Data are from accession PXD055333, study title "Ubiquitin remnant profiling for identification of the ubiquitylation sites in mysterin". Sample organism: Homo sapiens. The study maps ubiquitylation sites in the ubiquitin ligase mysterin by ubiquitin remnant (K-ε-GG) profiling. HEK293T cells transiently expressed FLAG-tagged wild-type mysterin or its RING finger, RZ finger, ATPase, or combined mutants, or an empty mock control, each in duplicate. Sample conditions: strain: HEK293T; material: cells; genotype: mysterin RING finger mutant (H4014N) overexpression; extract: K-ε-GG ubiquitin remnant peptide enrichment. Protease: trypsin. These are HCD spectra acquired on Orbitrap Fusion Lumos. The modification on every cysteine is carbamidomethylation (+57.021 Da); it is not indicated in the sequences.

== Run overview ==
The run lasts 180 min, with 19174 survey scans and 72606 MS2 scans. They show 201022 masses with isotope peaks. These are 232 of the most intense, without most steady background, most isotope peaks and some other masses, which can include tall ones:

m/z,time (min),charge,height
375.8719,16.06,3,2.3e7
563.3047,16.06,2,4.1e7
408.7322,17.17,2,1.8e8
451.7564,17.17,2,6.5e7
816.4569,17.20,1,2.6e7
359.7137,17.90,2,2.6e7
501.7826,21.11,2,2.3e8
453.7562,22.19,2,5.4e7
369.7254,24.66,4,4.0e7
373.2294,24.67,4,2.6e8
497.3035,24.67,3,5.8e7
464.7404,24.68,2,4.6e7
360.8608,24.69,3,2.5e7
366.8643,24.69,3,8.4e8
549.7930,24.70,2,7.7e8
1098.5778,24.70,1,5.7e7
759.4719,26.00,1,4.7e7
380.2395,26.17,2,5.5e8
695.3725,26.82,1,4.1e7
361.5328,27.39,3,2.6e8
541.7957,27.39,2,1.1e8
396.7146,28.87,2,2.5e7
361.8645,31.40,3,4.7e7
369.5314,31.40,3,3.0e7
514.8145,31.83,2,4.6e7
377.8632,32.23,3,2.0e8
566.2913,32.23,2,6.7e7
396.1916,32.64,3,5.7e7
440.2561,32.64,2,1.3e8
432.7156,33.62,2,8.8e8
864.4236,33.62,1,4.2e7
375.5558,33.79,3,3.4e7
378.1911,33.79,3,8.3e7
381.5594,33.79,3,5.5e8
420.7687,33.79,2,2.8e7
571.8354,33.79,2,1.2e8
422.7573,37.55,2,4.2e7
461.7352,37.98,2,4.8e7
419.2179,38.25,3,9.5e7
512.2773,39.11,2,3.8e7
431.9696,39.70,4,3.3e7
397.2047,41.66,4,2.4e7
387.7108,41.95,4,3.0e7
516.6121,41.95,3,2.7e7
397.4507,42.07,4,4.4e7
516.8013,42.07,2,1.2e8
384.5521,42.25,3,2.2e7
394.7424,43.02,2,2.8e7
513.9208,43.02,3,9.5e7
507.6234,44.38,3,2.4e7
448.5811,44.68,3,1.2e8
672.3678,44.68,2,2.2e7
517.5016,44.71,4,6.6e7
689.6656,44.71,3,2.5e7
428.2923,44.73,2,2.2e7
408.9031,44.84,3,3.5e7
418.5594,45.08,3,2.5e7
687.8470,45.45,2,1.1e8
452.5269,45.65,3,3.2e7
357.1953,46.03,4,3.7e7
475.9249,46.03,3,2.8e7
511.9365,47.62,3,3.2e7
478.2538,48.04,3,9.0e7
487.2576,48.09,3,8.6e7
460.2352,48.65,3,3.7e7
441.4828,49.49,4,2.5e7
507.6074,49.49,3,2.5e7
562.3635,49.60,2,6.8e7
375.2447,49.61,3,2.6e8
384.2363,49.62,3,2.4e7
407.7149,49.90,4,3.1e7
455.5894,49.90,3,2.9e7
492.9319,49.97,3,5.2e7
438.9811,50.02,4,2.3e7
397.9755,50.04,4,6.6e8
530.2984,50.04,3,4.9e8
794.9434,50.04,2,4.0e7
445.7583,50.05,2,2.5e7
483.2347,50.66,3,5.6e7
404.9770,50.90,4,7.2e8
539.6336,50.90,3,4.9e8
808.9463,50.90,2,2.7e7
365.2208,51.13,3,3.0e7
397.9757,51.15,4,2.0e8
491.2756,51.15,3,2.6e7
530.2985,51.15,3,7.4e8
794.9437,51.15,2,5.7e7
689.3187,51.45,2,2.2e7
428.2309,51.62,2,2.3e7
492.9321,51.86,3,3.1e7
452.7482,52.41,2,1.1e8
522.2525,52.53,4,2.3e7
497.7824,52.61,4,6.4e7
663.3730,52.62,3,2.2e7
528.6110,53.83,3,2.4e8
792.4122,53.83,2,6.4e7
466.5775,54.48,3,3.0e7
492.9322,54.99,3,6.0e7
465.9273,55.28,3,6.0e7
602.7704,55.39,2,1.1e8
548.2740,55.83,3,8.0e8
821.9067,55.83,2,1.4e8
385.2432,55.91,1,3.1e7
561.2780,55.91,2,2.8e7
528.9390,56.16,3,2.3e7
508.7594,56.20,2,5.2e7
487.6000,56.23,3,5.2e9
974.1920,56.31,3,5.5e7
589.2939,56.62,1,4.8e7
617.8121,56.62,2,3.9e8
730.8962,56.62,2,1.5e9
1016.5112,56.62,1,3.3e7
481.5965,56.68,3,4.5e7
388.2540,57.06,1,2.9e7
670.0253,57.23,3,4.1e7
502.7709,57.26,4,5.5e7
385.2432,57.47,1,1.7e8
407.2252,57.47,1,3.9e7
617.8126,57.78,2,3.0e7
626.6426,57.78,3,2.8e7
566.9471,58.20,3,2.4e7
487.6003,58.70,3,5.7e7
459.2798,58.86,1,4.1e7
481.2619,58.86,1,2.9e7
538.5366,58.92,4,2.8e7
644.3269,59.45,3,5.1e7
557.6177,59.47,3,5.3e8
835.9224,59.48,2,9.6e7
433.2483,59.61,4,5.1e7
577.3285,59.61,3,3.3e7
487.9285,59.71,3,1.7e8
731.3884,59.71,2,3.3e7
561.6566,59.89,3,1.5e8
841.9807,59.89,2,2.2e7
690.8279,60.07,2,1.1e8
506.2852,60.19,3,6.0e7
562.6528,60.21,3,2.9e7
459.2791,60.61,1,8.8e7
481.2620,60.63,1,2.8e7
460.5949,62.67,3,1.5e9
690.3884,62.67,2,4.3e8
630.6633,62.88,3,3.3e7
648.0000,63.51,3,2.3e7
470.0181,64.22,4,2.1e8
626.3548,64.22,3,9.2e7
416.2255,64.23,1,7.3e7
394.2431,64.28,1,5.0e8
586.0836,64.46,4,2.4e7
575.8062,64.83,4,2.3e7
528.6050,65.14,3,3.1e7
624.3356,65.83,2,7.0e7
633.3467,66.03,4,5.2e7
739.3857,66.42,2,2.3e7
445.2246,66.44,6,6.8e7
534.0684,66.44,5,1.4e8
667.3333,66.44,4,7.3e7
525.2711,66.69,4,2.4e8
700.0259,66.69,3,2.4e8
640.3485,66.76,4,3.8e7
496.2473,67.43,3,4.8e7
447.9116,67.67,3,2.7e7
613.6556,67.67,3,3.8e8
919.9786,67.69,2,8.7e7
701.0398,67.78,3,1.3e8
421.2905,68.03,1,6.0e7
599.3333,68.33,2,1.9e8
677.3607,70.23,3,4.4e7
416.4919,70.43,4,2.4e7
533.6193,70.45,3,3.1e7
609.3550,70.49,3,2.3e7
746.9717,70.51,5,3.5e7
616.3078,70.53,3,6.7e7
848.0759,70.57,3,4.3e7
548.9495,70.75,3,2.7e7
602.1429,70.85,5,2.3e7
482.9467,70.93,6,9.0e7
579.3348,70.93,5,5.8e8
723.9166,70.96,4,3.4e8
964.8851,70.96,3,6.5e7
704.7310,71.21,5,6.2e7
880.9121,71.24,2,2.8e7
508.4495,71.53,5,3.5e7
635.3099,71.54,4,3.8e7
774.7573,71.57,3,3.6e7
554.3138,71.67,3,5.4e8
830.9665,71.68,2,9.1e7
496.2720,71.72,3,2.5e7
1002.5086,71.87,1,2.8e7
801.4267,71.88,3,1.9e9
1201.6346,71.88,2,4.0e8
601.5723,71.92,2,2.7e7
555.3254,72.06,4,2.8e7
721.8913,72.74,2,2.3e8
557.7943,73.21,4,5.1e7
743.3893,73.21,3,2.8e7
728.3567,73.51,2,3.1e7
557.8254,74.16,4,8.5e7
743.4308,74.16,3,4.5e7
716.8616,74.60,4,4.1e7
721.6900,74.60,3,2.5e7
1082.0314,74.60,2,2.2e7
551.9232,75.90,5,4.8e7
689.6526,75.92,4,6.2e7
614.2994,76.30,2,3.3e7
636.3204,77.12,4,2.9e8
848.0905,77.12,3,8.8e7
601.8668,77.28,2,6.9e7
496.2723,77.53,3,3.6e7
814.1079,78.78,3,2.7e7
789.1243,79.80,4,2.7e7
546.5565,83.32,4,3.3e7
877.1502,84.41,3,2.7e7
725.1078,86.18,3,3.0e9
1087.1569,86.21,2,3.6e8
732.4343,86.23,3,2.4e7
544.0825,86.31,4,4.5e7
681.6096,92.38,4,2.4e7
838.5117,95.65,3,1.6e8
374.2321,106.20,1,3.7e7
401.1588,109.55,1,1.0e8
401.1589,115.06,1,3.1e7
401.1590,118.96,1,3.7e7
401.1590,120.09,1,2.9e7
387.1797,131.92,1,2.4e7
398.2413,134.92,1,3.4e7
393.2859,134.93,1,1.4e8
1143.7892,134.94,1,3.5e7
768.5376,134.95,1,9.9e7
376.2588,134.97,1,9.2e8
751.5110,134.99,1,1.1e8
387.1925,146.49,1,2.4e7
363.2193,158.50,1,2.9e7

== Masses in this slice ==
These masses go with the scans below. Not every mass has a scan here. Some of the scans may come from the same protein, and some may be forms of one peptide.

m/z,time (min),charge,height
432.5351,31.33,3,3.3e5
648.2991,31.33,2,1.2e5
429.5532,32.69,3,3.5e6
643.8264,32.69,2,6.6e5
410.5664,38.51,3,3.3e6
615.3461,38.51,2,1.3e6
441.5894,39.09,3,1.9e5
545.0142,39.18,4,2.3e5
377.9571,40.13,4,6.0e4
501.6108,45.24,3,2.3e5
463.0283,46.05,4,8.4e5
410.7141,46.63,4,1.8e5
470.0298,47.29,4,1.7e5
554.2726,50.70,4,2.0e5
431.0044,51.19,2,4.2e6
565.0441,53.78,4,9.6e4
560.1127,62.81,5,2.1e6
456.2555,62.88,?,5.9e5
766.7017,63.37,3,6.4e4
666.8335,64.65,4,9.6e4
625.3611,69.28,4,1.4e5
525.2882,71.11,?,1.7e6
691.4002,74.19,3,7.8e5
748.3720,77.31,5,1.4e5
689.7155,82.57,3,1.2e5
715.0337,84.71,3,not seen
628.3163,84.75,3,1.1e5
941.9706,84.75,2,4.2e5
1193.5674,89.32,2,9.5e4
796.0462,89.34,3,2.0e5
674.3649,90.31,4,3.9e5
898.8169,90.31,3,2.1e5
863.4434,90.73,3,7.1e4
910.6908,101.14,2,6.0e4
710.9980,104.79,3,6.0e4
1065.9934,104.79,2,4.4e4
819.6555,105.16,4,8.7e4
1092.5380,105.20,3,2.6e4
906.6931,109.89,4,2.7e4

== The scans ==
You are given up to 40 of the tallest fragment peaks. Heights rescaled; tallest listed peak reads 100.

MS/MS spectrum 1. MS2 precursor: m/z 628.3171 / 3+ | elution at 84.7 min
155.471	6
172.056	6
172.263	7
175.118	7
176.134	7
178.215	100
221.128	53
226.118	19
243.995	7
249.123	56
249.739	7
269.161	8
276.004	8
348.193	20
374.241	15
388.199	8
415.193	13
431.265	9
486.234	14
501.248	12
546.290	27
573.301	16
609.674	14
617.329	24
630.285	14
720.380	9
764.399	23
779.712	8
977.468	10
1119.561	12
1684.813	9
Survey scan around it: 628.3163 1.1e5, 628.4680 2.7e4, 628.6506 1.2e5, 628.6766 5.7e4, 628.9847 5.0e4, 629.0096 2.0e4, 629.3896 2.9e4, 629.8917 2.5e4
Ions assigned:
- 221.128: a2
- 226.118: internal PQ
- 249.123: b2
- 348.193: b3
- 374.241: y2
- 415.193: internal N(deam)GK(gg)
- 431.265: y3
- 486.234: internal AN(deam)GK(gg)
- 501.248: internal PQFQ
- 546.290: y4
- 573.301: b5
- 617.329: y5
- 720.380: b6
- 764.399: y6
- 977.468: b8
- 1119.561: b10
Call: TFVPQFQEAAFAN(deam)GK(gg)L
Confidence in the match: 90%

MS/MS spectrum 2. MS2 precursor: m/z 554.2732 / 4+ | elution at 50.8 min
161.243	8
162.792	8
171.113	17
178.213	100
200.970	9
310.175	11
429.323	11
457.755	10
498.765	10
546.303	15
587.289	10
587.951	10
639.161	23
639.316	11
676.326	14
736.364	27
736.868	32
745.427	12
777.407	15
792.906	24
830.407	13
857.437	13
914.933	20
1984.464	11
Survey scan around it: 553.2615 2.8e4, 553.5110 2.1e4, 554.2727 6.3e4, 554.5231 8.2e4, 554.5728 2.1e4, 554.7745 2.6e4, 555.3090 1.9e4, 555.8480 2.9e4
Ions assigned:
- 171.113: b2
- 310.175: y2
- 587.289: y4
- 736.364: y11++
- 736.868: y11++ isotope
- 792.906: y12++
- 857.437: y13++
- 914.933: y14++
Call: GLNTDELGQKEEAK(gg)NYYK
Confidence in the match: 50%
Lower-ranked matches: GLNTDELGQK(gg)EEAKNYYK (35%)
The peaks do not settle the modification site.

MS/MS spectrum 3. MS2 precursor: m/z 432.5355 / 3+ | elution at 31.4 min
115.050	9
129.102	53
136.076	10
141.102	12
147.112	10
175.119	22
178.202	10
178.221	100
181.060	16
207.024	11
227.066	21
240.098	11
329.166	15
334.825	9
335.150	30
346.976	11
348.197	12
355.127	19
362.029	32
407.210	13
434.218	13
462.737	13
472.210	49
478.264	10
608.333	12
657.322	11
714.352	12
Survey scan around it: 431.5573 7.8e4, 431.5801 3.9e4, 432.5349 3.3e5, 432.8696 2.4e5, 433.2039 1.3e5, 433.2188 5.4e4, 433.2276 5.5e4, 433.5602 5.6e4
Ions assigned:
- 175.119: y1
- 227.066: b2
- 335.150: y2
- 355.127: b3
- 407.210: y5++
- 472.210: y3
- 714.352: y4
Call: (pyro)-QDQQVK(gg)HCR
Confidence in the match: 99%

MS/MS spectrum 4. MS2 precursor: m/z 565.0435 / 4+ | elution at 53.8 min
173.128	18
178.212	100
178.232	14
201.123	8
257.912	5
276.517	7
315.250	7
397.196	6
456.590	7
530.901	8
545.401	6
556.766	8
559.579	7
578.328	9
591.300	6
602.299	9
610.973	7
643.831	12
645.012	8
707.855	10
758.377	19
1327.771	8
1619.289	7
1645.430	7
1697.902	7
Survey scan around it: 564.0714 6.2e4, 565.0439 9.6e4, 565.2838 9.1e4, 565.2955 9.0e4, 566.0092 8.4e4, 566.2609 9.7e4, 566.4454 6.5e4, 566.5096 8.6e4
Ions assigned:
- 173.128: a2
- 201.123: b2
- 578.328: b10++
- 643.831: y11++
- 707.855: y12++
- 758.377: y13++
Call: SIEVAK(gg)TQALAQARDEEQR
Confidence in the match: 90%

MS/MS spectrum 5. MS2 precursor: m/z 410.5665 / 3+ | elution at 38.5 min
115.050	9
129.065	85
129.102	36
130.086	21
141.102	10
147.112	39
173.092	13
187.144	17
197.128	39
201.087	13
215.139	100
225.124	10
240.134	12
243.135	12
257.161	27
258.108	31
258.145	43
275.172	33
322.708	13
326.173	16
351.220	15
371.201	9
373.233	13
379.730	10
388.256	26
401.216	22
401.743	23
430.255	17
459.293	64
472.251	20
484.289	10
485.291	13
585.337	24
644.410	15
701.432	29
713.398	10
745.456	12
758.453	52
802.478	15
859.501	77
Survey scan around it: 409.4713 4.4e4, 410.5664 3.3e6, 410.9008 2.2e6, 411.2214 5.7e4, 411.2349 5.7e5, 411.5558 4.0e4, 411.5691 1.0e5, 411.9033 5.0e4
Ions assigned:
- 129.065: b2
- 129.102: y1-H2O
- 130.086: y1-NH3
- 147.112: y1
- 173.092: internal AE-CO
- 187.144: internal IT-CO
- 197.128: internal IT-H2O
- 201.087: internal AE
- 215.139: internal IT
- 225.124: internal EI-H2O
- 243.135: internal EI
- 257.161: y2-H2O
- 258.108: b3
- 258.145: y2-NH3
- 275.172: y2
- 351.220: y5++
- 371.201: internal GK(gg)A
- 379.730: y6++
- 388.256: y3
- 401.216: internal TGK(gg)
- 430.255: y7++
- 459.293: y4
- 472.251: internal TGK(gg)A
- 484.289: internal GK(gg)AI
- 701.432: y5
- 758.453: y6
- 859.501: y7
Call: GAEITGK(gg)AIQK
Confidence in the match: 99%

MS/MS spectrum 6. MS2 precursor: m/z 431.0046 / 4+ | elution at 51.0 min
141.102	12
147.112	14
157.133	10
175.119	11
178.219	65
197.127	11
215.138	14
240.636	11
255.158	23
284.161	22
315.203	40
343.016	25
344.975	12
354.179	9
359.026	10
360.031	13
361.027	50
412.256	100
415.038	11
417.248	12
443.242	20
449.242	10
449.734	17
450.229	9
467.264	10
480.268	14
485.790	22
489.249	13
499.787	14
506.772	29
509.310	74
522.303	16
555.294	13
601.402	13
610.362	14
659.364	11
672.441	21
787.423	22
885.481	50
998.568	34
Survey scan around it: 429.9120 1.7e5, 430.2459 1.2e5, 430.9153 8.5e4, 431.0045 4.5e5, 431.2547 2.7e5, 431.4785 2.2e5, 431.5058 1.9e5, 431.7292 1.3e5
Ions assigned:
- 147.112: y1
- 215.138: internal IT
- 255.158: y5++
- 315.203: y3
- 412.256: y4
- 443.242: b8++
- 499.787: b9++
- 509.310: y5
- 555.294: b5-NH3
- 610.362: y6
- 885.481: b8
- 998.568: b9
Call: GSK(gg)GKLEAIITPPPAK
Confidence in the match: 45%
Lower-ranked matches: GSKGK(gg)LEAIITPPPAK (40%)
The peaks do not settle the modification site.

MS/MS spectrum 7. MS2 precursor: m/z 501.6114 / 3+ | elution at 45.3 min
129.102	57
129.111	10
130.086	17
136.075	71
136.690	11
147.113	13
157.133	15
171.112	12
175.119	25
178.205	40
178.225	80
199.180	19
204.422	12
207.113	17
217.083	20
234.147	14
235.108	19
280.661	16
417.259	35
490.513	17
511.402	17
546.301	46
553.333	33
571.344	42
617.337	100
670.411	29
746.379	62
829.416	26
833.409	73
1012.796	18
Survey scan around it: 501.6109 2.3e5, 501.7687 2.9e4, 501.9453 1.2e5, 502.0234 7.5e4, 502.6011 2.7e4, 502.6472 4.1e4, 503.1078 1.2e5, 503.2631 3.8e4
Ions assigned:
- 175.119: y1
- 217.083: internal SE
- 234.147: b4-NH3++
- 417.259: y2
- 546.301: y3
- 553.333: b5-H2O
- 571.344: b5
- 617.337: y4
- 670.411: b6
- 746.379: y5
- 833.409: y6
Call: KIEISVSEAEK(gg)R
Confidence in the match: 99%

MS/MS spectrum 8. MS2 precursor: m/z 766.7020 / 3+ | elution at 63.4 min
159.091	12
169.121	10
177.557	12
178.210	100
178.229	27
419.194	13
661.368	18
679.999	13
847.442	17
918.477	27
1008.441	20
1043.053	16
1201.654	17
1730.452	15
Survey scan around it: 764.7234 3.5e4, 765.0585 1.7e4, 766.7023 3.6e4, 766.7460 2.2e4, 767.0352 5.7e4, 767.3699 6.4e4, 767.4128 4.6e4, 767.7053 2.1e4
Ions assigned:
- 159.091: imm. W
- 661.368: y5
- 847.442: y6
- 918.477: y7
- 1008.441: b9
Call: QEQAHDDAIWSVAWGTNK(gg)K
Confidence in the match: 55%

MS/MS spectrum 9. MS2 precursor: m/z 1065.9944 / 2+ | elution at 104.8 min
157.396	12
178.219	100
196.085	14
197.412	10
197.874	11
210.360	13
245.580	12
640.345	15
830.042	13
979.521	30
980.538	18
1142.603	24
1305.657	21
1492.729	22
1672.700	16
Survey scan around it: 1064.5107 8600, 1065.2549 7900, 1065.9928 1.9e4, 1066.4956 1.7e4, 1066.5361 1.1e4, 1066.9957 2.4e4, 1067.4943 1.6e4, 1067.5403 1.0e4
Ions assigned:
- 640.345: y5
- 979.521: y8
- 1142.603: y9
- 1305.657: y10
Call: FGCFQWYYPELAFQFK
Confidence in the match: 90%

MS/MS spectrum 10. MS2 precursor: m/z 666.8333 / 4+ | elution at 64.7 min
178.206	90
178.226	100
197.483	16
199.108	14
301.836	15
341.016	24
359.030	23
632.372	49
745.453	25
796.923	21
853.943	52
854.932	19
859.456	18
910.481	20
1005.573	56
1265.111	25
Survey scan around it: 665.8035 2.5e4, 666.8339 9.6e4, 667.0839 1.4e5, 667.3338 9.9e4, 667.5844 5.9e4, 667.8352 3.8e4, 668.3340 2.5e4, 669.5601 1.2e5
Ions assigned:
- 632.372: y5
- 745.453: y6
- 796.923: y13++
- 853.943: y14++
- 910.481: y15++
- 1005.573: y8
Call: LGEMWNNLNDSEKQPYITK(gg)AAK
Confidence in the match: 85%

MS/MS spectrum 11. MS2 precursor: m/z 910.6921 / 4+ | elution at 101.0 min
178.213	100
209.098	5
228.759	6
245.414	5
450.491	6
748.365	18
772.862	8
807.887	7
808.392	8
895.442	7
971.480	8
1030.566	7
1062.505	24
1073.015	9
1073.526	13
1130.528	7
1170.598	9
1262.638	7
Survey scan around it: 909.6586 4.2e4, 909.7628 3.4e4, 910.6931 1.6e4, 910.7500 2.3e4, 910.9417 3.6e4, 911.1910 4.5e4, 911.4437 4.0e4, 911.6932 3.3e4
Ions assigned:
- 748.365: y7
- 807.887: b15++
- 808.392: b15++ isotope
- 971.480: b19-NH3++
- 1062.505: y9
- 1262.638: y11
Call: DK(gg)DGKSPLDGAM(ox)VVAASSVQGFSTVWQGLECAAK
Confidence in the match: 30%
Lower-ranked matches: DKDGK(gg)SPLDGAM(ox)VVAASSVQGFSTVWQGLECAAK (30%)
The peaks do not settle the modification site.

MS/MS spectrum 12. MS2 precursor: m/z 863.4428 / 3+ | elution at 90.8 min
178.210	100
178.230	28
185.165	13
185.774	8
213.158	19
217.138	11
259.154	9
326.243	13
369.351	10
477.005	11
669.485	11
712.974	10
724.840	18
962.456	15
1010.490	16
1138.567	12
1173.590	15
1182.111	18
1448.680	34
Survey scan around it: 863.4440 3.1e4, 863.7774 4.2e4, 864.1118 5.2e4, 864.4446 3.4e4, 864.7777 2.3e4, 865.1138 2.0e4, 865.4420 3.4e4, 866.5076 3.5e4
Ions assigned:
- 185.165: a2
- 213.158: b2
- 326.243: b3
- 724.840: y11++
- 962.456: y7
- 1448.680: y11
Call: VILMLLDNLDPNFQSDQQSK(gg)R
Confidence in the match: 60%

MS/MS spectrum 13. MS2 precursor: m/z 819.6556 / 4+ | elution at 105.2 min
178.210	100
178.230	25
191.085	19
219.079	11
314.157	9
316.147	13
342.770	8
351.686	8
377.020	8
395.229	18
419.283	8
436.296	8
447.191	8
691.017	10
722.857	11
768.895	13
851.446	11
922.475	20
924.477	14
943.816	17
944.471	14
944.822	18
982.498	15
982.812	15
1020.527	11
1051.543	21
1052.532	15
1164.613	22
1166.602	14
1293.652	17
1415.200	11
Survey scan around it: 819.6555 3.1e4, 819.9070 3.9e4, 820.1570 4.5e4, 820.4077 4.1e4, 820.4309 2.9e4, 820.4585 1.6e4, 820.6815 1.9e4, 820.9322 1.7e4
Ions assigned:
- 191.085: a2
- 219.079: b2
- 314.157: b3-H2O
- 316.147: internal SLD
- 395.229: y3
- 447.191: b4
- 851.446: y7
- 922.475: y8
- 943.816: y25+++
- 1051.543: y9
- 1164.613: y10
- 1166.602: y20++
- 1293.652: y11
- 1415.200: y25++
Call: MSLDPADLTHDTTGLTAK(gg)ELEALDEVFTK
Confidence in the match: 90%

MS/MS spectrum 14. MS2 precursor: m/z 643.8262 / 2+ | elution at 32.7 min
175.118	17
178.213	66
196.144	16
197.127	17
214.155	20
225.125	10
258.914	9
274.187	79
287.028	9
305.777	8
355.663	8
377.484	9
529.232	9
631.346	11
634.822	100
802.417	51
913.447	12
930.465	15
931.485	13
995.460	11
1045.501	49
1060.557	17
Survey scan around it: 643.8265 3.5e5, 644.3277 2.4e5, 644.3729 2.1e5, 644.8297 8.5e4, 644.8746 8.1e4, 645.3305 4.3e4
Ions assigned:
- 175.118: y1
- 214.155: a2
- 225.125: b2-NH3
- 274.187: y2
- 529.232: internal GNK(gg)D
- 631.346: y4
- 634.822: precursor-H2O++
- 802.417: y6
- 913.447: y7-NH3
- 930.465: y7
- 995.460: b8-H2O
- 1045.501: y8
Call: QLDQGNK(gg)DVR
Confidence in the match: 99%

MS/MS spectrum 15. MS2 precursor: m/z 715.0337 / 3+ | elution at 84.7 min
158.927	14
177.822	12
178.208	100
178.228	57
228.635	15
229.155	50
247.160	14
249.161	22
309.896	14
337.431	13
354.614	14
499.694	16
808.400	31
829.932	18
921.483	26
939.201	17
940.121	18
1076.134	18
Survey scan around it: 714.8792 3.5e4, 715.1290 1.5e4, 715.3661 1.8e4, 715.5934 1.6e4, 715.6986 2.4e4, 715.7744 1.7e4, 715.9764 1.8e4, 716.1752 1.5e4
Ions assigned: no ion series assigned
Call: no reliable match

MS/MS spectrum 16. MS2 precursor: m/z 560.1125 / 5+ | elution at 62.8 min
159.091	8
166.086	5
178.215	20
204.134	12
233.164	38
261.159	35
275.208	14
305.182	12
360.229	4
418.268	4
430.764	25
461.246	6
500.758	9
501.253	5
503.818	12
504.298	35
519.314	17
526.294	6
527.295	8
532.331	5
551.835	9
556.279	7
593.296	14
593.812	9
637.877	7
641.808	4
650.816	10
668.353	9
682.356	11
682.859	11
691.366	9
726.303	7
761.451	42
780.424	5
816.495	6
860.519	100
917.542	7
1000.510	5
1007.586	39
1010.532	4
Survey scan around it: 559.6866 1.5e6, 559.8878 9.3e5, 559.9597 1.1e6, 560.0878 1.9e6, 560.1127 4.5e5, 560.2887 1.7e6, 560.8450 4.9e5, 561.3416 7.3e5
Ions assigned:
- 261.159: y1
- 504.298: y8++
- 527.295: b4
- 637.877: y11++
- 668.353: b11++
- 1007.586: y8
- 1010.532: b8
Call: ERIQPEEKPVEVSPAVTKGLYIAK(gg) via the M+1 peak
Confidence in the match: 40%
Lower-ranked matches: ERIQPEEKPVEVSPAVTK(gg)GLYIAK via the M+1 peak (25%)
The peaks do not settle the modification site.

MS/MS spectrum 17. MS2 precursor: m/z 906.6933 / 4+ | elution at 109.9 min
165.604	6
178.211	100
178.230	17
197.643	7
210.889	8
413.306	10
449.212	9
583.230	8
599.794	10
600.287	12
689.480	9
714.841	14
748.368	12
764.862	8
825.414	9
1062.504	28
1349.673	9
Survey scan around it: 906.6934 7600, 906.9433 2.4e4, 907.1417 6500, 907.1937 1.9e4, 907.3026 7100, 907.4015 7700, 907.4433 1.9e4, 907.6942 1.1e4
Ions assigned:
- 449.212: y4
- 599.794: b11++
- 714.841: b13++
- 748.368: y7
- 1062.504: y9
- 1349.673: y12
Call: DK(gg)DGKSPLDGAMVVAASSVQGFSTVWQGLECAAK
Confidence in the match: 30%
Lower-ranked matches: DKDGK(gg)SPLDGAMVVAASSVQGFSTVWQGLECAAK (30%)
The peaks do not settle the modification site.

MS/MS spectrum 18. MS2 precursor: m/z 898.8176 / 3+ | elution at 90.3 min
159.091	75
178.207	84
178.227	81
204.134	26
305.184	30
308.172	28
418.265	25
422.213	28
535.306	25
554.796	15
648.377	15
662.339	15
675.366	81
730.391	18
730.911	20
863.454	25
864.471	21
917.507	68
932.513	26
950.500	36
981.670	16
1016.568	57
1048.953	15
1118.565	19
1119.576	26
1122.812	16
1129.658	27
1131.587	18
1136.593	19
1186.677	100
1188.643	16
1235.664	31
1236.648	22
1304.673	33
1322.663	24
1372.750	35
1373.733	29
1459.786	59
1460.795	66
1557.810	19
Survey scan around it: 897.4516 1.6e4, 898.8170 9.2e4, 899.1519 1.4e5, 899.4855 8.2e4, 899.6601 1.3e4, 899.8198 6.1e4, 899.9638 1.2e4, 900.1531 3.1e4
Ions assigned:
- 159.091: imm. W
- 204.134: y2
- 305.184: y3
- 308.172: b3
- 418.265: y4
- 422.213: b4
- 535.306: b5
- 648.377: b6
- 675.366: y7
- 730.391: y13++
- 864.471: y15-NH3++
- 917.507: y8
- 932.513: b10-H2O
- 950.500: b10
- 1016.568: y9
- 1118.565: b11-H2O
- 1119.576: b11-NH3
- 1129.658: y10
- 1136.593: b11
- 1186.677: y11
- 1235.664: b12
- 1304.673: b13-H2O
- 1322.663: b13
- 1372.750: y12
- 1459.786: y13
- 1460.795: y13 isotope
Call: VAHNILSGASWVSWGLVK(gg)GAEITGK
Confidence in the match: 99%

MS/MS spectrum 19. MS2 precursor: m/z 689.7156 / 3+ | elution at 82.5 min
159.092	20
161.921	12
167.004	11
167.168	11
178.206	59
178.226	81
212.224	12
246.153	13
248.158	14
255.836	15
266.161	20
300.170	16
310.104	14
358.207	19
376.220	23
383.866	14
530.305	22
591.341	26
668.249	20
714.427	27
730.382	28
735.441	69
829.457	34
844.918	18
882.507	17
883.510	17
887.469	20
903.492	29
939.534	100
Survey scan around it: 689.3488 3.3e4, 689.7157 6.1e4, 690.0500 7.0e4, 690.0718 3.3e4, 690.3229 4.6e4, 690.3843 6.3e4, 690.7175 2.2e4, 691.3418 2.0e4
Ions assigned:
- 248.158: y2
- 300.170: b5++
- 358.207: y3-H2O
- 376.220: y3
- 591.341: y9++
- 730.382: b6
- 735.441: y6
- 829.457: b7
- 882.507: y7
- 883.510: y7 isotope
- 939.534: y8
Call: KLIDEMVGK(gg)GFFLVQTK
Confidence in the match: 99%

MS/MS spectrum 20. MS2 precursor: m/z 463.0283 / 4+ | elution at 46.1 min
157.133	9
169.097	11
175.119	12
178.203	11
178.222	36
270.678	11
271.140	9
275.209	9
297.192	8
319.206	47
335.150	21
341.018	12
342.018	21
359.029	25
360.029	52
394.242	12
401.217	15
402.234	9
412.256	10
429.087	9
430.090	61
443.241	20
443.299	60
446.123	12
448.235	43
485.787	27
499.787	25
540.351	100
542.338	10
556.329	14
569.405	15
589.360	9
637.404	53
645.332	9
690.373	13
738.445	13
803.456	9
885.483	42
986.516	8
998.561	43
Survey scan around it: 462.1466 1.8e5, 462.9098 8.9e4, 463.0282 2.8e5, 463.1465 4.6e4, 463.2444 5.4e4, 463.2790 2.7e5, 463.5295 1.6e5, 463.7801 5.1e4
Ions assigned:
- 169.097: internal PA
- 270.678: y5++
- 275.209: y2
- 297.192: internal PAK
- 319.206: y6++
- 443.241: b8++
- 443.299: y4
- 499.787: b9++
- 540.351: y5
- 556.329: b10++
- 637.404: y6
- 885.483: b8
- 998.561: b9
Call: GSK(gg)GKLEAIITPPPAKK
Confidence in the match: 65%
Lower-ranked matches: GSKGK(gg)LEAIITPPPAKK (25%)
The peaks do not settle the modification site.

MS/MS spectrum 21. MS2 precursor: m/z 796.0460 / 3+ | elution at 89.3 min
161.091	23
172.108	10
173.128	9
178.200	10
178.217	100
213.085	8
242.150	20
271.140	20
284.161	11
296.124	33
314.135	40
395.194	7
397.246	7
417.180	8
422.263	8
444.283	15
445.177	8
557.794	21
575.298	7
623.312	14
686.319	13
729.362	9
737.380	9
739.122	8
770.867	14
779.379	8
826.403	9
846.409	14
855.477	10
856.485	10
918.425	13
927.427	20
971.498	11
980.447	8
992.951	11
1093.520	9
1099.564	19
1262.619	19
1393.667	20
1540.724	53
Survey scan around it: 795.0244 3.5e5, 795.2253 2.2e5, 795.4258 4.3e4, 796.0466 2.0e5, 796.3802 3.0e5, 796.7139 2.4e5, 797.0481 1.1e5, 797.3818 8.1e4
Ions assigned:
- 161.091: y2
- 271.140: y3-H2O
- 284.161: b3
- 296.124: internal PDT-H2O
- 314.135: internal PDT
- 397.246: b4
- 445.177: internal PDTM
- 623.312: b11-NH3++
- 686.319: internal PDTMLQ
- 770.867: b13++
- 846.409: y8
- 918.425: b16-H2O++
- 927.427: b16++
- 971.498: b8
- 992.951: b17++
- 1099.564: b10
- 1262.619: b11
- 1393.667: b12
- 1540.724: b13
Call: SPVLK(gg)CTAGAYMFPDTMLQAA
Confidence in the match: 99%

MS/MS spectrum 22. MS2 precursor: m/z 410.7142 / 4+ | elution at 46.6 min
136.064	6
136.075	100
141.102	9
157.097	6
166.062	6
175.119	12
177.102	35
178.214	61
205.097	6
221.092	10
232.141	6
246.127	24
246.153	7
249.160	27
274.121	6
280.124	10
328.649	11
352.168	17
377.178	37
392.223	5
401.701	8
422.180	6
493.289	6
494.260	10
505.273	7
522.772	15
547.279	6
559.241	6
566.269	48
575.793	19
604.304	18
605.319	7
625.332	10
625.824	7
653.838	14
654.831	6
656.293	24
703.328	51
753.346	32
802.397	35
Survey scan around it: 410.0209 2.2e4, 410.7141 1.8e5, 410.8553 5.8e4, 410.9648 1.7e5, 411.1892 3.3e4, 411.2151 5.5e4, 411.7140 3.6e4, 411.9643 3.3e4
Ions assigned:
- 136.075: imm. Y
- 157.097: internal GV
- 175.119: y1
- 221.092: internal YG
- 232.141: y2
- 249.160: a2
- 352.168: y6++
- 401.701: y7++
- 522.772: y8++
- 566.269: y5
- 604.304: y9++
- 653.838: y10++
- 703.328: y6
- 802.397: y7
Call: LYGVYK(gg)VHGNYGR
Confidence in the match: 99%
Looks chimeric with: GFCLPPHCSR (3+), giving b2 205.097, y3 422.180, y4 559.241, y5 656.293, y6 753.346

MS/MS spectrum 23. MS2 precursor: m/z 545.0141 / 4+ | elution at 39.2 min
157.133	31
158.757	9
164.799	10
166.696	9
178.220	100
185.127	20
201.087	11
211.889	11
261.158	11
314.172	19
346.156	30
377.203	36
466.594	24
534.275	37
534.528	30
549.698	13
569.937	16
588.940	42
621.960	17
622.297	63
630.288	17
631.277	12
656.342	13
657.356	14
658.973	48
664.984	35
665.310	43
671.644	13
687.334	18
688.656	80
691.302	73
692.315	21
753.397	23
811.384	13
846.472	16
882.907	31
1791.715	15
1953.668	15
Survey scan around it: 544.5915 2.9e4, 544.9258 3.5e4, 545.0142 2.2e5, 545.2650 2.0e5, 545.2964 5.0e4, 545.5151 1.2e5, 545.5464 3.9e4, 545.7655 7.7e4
Ions assigned:
- 157.133: a2
- 185.127: b2
- 314.172: b3
- 346.156: y5++
- 569.937: y13+++
- 588.940: y14+++
- 621.960: y15+++
- 664.984: y16+++
- 688.656: y17+++
- 691.302: y5
- 882.907: y14++
Call: LAEVGSHEK(gg)VGQHPCCVR
Confidence in the match: 90%

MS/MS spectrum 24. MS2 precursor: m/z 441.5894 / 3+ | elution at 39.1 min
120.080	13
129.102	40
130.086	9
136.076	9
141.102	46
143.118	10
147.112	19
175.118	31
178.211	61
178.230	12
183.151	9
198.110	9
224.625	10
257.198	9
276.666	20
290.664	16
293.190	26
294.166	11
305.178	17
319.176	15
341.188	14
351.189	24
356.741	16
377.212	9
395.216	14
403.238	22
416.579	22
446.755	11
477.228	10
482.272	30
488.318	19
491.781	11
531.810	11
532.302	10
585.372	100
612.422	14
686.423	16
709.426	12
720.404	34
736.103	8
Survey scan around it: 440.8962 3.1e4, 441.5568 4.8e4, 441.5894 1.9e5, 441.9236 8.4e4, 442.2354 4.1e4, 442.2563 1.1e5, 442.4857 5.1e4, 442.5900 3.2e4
Ions assigned:
- 175.118: y1
- 293.190: y5++
- 319.176: b5++
- 403.238: y7-H2O++
- 446.755: y8-H2O++
- 482.272: b4-H2O
- 488.318: y4
- 531.810: y10-H2O++
- 532.302: y10-NH3++
- 585.372: y5
- 686.423: y6
Call: K(gg)VASHTPSLLR
Confidence in the match: 90%

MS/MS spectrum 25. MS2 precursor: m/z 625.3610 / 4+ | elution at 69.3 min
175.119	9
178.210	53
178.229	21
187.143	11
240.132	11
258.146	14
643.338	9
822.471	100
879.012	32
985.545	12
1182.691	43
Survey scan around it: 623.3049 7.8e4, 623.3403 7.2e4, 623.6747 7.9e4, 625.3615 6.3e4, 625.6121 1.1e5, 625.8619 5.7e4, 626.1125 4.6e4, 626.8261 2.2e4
Ions assigned:
- 175.119: y1
- 240.132: b3-H2O
- 258.146: b3
- 643.338: b8
- 822.471: y12++
- 879.012: y13++
- 1182.691: y8
Call: GVTIASGGVLPNIHPELLAK(gg)K(gg)R
Confidence in the match: 35%

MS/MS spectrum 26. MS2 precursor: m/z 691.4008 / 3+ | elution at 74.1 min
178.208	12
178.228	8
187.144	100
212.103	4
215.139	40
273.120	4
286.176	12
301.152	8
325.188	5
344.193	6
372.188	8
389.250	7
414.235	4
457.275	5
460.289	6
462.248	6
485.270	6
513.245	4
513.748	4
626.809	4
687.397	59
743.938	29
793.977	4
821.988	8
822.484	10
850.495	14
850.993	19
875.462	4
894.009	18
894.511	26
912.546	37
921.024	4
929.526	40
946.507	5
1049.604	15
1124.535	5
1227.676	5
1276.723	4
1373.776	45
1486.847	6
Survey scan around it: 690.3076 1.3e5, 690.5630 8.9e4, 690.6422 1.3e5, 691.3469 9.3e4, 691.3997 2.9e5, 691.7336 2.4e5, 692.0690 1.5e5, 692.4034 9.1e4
Ions assigned:
- 187.144: a2
- 212.103: internal PN
- 215.139: b2
- 273.120: internal ASGG
- 286.176: b3
- 301.152: internal SGGV
- 325.188: internal LPN
- 389.250: y2
- 460.289: y3
- 462.248: internal PNIH
- 687.397: y11++
- 743.938: y12++
- 821.988: y14++
- 822.484: y14++ isotope
- 850.495: y15++
- 850.993: y15++ isotope
- 894.009: y16++
- 894.511: y16++ isotope
- 912.546: y7
- 921.024: y17-NH3++
- 929.526: y17++
- 1049.604: y8
- 1276.723: y10
- 1373.776: y11
Call: TIASGGVLPNIHPELLAK(gg)K
Confidence in the match: 95%

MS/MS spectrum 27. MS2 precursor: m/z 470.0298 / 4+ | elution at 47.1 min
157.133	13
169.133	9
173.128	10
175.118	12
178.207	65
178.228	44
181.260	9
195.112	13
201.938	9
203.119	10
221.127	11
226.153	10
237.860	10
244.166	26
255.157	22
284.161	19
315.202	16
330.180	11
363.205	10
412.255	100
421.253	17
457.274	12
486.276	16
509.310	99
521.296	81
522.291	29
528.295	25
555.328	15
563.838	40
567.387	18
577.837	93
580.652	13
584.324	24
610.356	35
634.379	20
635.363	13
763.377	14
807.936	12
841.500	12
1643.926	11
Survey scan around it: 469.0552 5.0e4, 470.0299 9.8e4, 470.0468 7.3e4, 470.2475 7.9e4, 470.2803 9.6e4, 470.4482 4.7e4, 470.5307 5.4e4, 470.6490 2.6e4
Ions assigned:
- 195.112: internal PP
- 255.157: y5++
- 315.202: y3
- 330.180: internal GSKG
- 363.205: internal PPPA
- 412.255: y4
- 421.253: b7++
- 486.276: b5
- 509.310: y5
- 521.296: b9++
- 555.328: y15+++
- 577.837: b10++
- 610.356: y6
- 634.379: b11++
- 841.500: b7
Call: RGSKGK(gg)LEAIITPPPAK
Confidence in the match: 85%
Lower-ranked matches: RGSK(gg)GKLEAIITPPPAK (10%)
The peaks do not settle the modification site.

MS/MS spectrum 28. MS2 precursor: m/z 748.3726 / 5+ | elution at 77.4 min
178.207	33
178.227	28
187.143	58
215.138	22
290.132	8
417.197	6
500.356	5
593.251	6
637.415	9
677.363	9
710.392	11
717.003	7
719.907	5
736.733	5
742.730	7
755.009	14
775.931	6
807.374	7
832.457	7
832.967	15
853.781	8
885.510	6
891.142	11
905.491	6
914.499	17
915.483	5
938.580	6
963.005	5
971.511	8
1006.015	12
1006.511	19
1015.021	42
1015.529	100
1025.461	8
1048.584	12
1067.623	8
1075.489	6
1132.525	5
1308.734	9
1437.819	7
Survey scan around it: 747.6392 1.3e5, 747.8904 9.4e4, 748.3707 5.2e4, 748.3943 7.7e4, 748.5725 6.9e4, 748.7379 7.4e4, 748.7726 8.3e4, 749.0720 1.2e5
Ions assigned:
- 717.003: b19+++
- 755.009: b20+++
- 885.510: y8
- 915.483: y18-NH3++
- 1025.461: b18++
- 1048.584: y9
Call: YK(gg)YGYNAGEATHHAVDSAVNVGVTAYNINNIGIK
Confidence in the match: 60%

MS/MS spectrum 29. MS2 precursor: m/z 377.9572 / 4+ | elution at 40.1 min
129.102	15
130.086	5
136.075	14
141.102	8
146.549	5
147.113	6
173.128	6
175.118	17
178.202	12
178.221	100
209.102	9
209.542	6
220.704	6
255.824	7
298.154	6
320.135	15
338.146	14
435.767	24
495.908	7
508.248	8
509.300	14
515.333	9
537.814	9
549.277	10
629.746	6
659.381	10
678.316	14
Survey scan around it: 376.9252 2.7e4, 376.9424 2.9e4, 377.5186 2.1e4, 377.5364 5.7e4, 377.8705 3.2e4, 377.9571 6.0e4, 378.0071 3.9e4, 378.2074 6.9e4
Ions assigned:
- 175.118: y1
- 209.102: b2
- 320.135: b3-H2O
- 338.146: b3
- 435.767: y6++
- 509.300: y7++
- 537.814: y8++
Call: HAEPGFSLK(gg)RPR
Confidence in the match: 99%

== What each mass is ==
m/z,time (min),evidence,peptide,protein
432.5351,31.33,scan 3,(pyro)-QDQQVK(gg)HCR,TRIM65
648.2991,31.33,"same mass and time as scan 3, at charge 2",(pyro)-QDQQVK(gg)HCR,TRIM65
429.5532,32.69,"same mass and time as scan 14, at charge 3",QLDQGNK(gg)DVR,SPART
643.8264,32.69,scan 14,QLDQGNK(gg)DVR,SPART
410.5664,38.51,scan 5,GAEITGK(gg)AIQK,SPART
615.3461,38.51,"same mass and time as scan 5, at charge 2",GAEITGK(gg)AIQK,SPART
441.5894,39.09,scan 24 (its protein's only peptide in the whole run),K(gg)VASHTPSLLR,BID (rests on one peptide)
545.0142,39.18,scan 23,LAEVGSHEK(gg)VGQHPCCVR,PKMYT1
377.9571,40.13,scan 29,HAEPGFSLK(gg)RPR,PKMYT1
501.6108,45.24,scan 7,KIEISVSEAEK(gg)R,SNX4
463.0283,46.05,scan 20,GSK(gg)GKLEAIITPPPAKK (site uncertain),MACROH2A1
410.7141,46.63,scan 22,LYGVYK(gg)VHGNYGR,SNX4
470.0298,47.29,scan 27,RGSKGK(gg)LEAIITPPPAK (site uncertain),MACROH2A1
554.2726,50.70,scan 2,GLNTDELGQKEEAK(gg)NYYK (site uncertain),SPART
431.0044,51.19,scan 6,GSK(gg)GKLEAIITPPPAK (site uncertain),MACROH2A1
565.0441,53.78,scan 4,SIEVAK(gg)TQALAQARDEEQR,TRIM65
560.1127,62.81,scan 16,ERIQPEEKPVEVSPAVTKGLYIAK(gg) via the M+1 peak (only a guess),"SPART, if the peptide is right"
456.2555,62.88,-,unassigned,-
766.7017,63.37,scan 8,QEQAHDDAIWSVAWGTNK(gg)K (uncertain),"SKIC8, if the peptide is right"
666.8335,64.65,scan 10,LGEMWNNLNDSEKQPYITK(gg)AAK,HMGB3
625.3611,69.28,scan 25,GVTIASGGVLPNIHPELLAK(gg)K(gg)R (only a guess),"MACROH2A1, if the peptide is right"
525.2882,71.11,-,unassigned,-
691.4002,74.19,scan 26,TIASGGVLPNIHPELLAK(gg)K,MACROH2A1
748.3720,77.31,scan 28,YK(gg)YGYNAGEATHHAVDSAVNVGVTAYNINNIGIK (uncertain),"SPART, if the peptide is right"
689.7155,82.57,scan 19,KLIDEMVGK(gg)GFFLVQTK,RP2
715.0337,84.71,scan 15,unassigned,-
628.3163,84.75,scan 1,TFVPQFQEAAFAN(deam)GK(gg)L,BABAM2
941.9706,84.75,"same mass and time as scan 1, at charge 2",TFVPQFQEAAFAN(deam)GK(gg)L,BABAM2
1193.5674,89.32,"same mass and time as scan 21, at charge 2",SPVLK(gg)CTAGAYMFPDTMLQAA,SPART
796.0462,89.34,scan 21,SPVLK(gg)CTAGAYMFPDTMLQAA,SPART
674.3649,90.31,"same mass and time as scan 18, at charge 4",VAHNILSGASWVSWGLVK(gg)GAEITGK,SPART
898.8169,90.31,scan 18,VAHNILSGASWVSWGLVK(gg)GAEITGK,SPART
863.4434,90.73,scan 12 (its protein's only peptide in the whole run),VILMLLDNLDPNFQSDQQSK(gg)R (uncertain),"EHMT2, if the peptide is right (rests on one peptide)"
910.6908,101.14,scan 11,DK(gg)DGKSPLDGAM(ox)VVAASSVQGFSTVWQGLECAAK (only a guess),"SPART, if the peptide is right"
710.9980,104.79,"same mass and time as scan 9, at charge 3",FGCFQWYYPELAFQFK,RP2
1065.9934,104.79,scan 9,FGCFQWYYPELAFQFK,RP2
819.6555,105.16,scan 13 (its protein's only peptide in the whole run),MSLDPADLTHDTTGLTAK(gg)ELEALDEVFTK,NENF (rests on one peptide)
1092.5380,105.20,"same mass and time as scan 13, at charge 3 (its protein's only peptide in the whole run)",MSLDPADLTHDTTGLTAK(gg)ELEALDEVFTK,NENF (rests on one peptide)
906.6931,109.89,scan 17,DK(gg)DGKSPLDGAMVVAASSVQGFSTVWQGLECAAK (only a guess),"SPART, if the peptide is right"

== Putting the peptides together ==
- Scans 2, 5, 14, 18 and 21: 5 peptides of Spartin (SPART, Q8N0X7). These scans cover residues 30-47, 283-303, 371-380 and 423-451 of its 666 residues. Scans 11, 16, 17 and 28 may belong here too.
- Scans 3 and 4: 2 peptides of E3 ubiquitin-protein ligase TRIM65 (TRIM65, Q6PJ69). These scans cover residues 201-219 and 349-357 of its 517 residues.
- Scans 6, 20, 26 and 27: 4 peptides of Core histone macro-H2A.1 (MACROH2A1, O75367). These scans cover residues 99-135 of its 369 residues. Scan 25 may belong here too.
- Scans 7 and 22: 2 peptides of Sorting nexin-4 (SNX4, O95219). These scans cover residues 57-68 and 248-260 of its 450 residues.
- Scans 9 and 19: 2 peptides of Protein XRP2 (RP2, O75695). These scans cover residues 145-160 and 252-268 of its 350 residues.
- Scans 23 and 29: 2 peptides of Membrane-associated tyrosine- and threonine-specific cdc2-inhibitory kinase (PKMYT1, Q99640). These scans cover residues 34-45 and 155-172 of its 499 residues.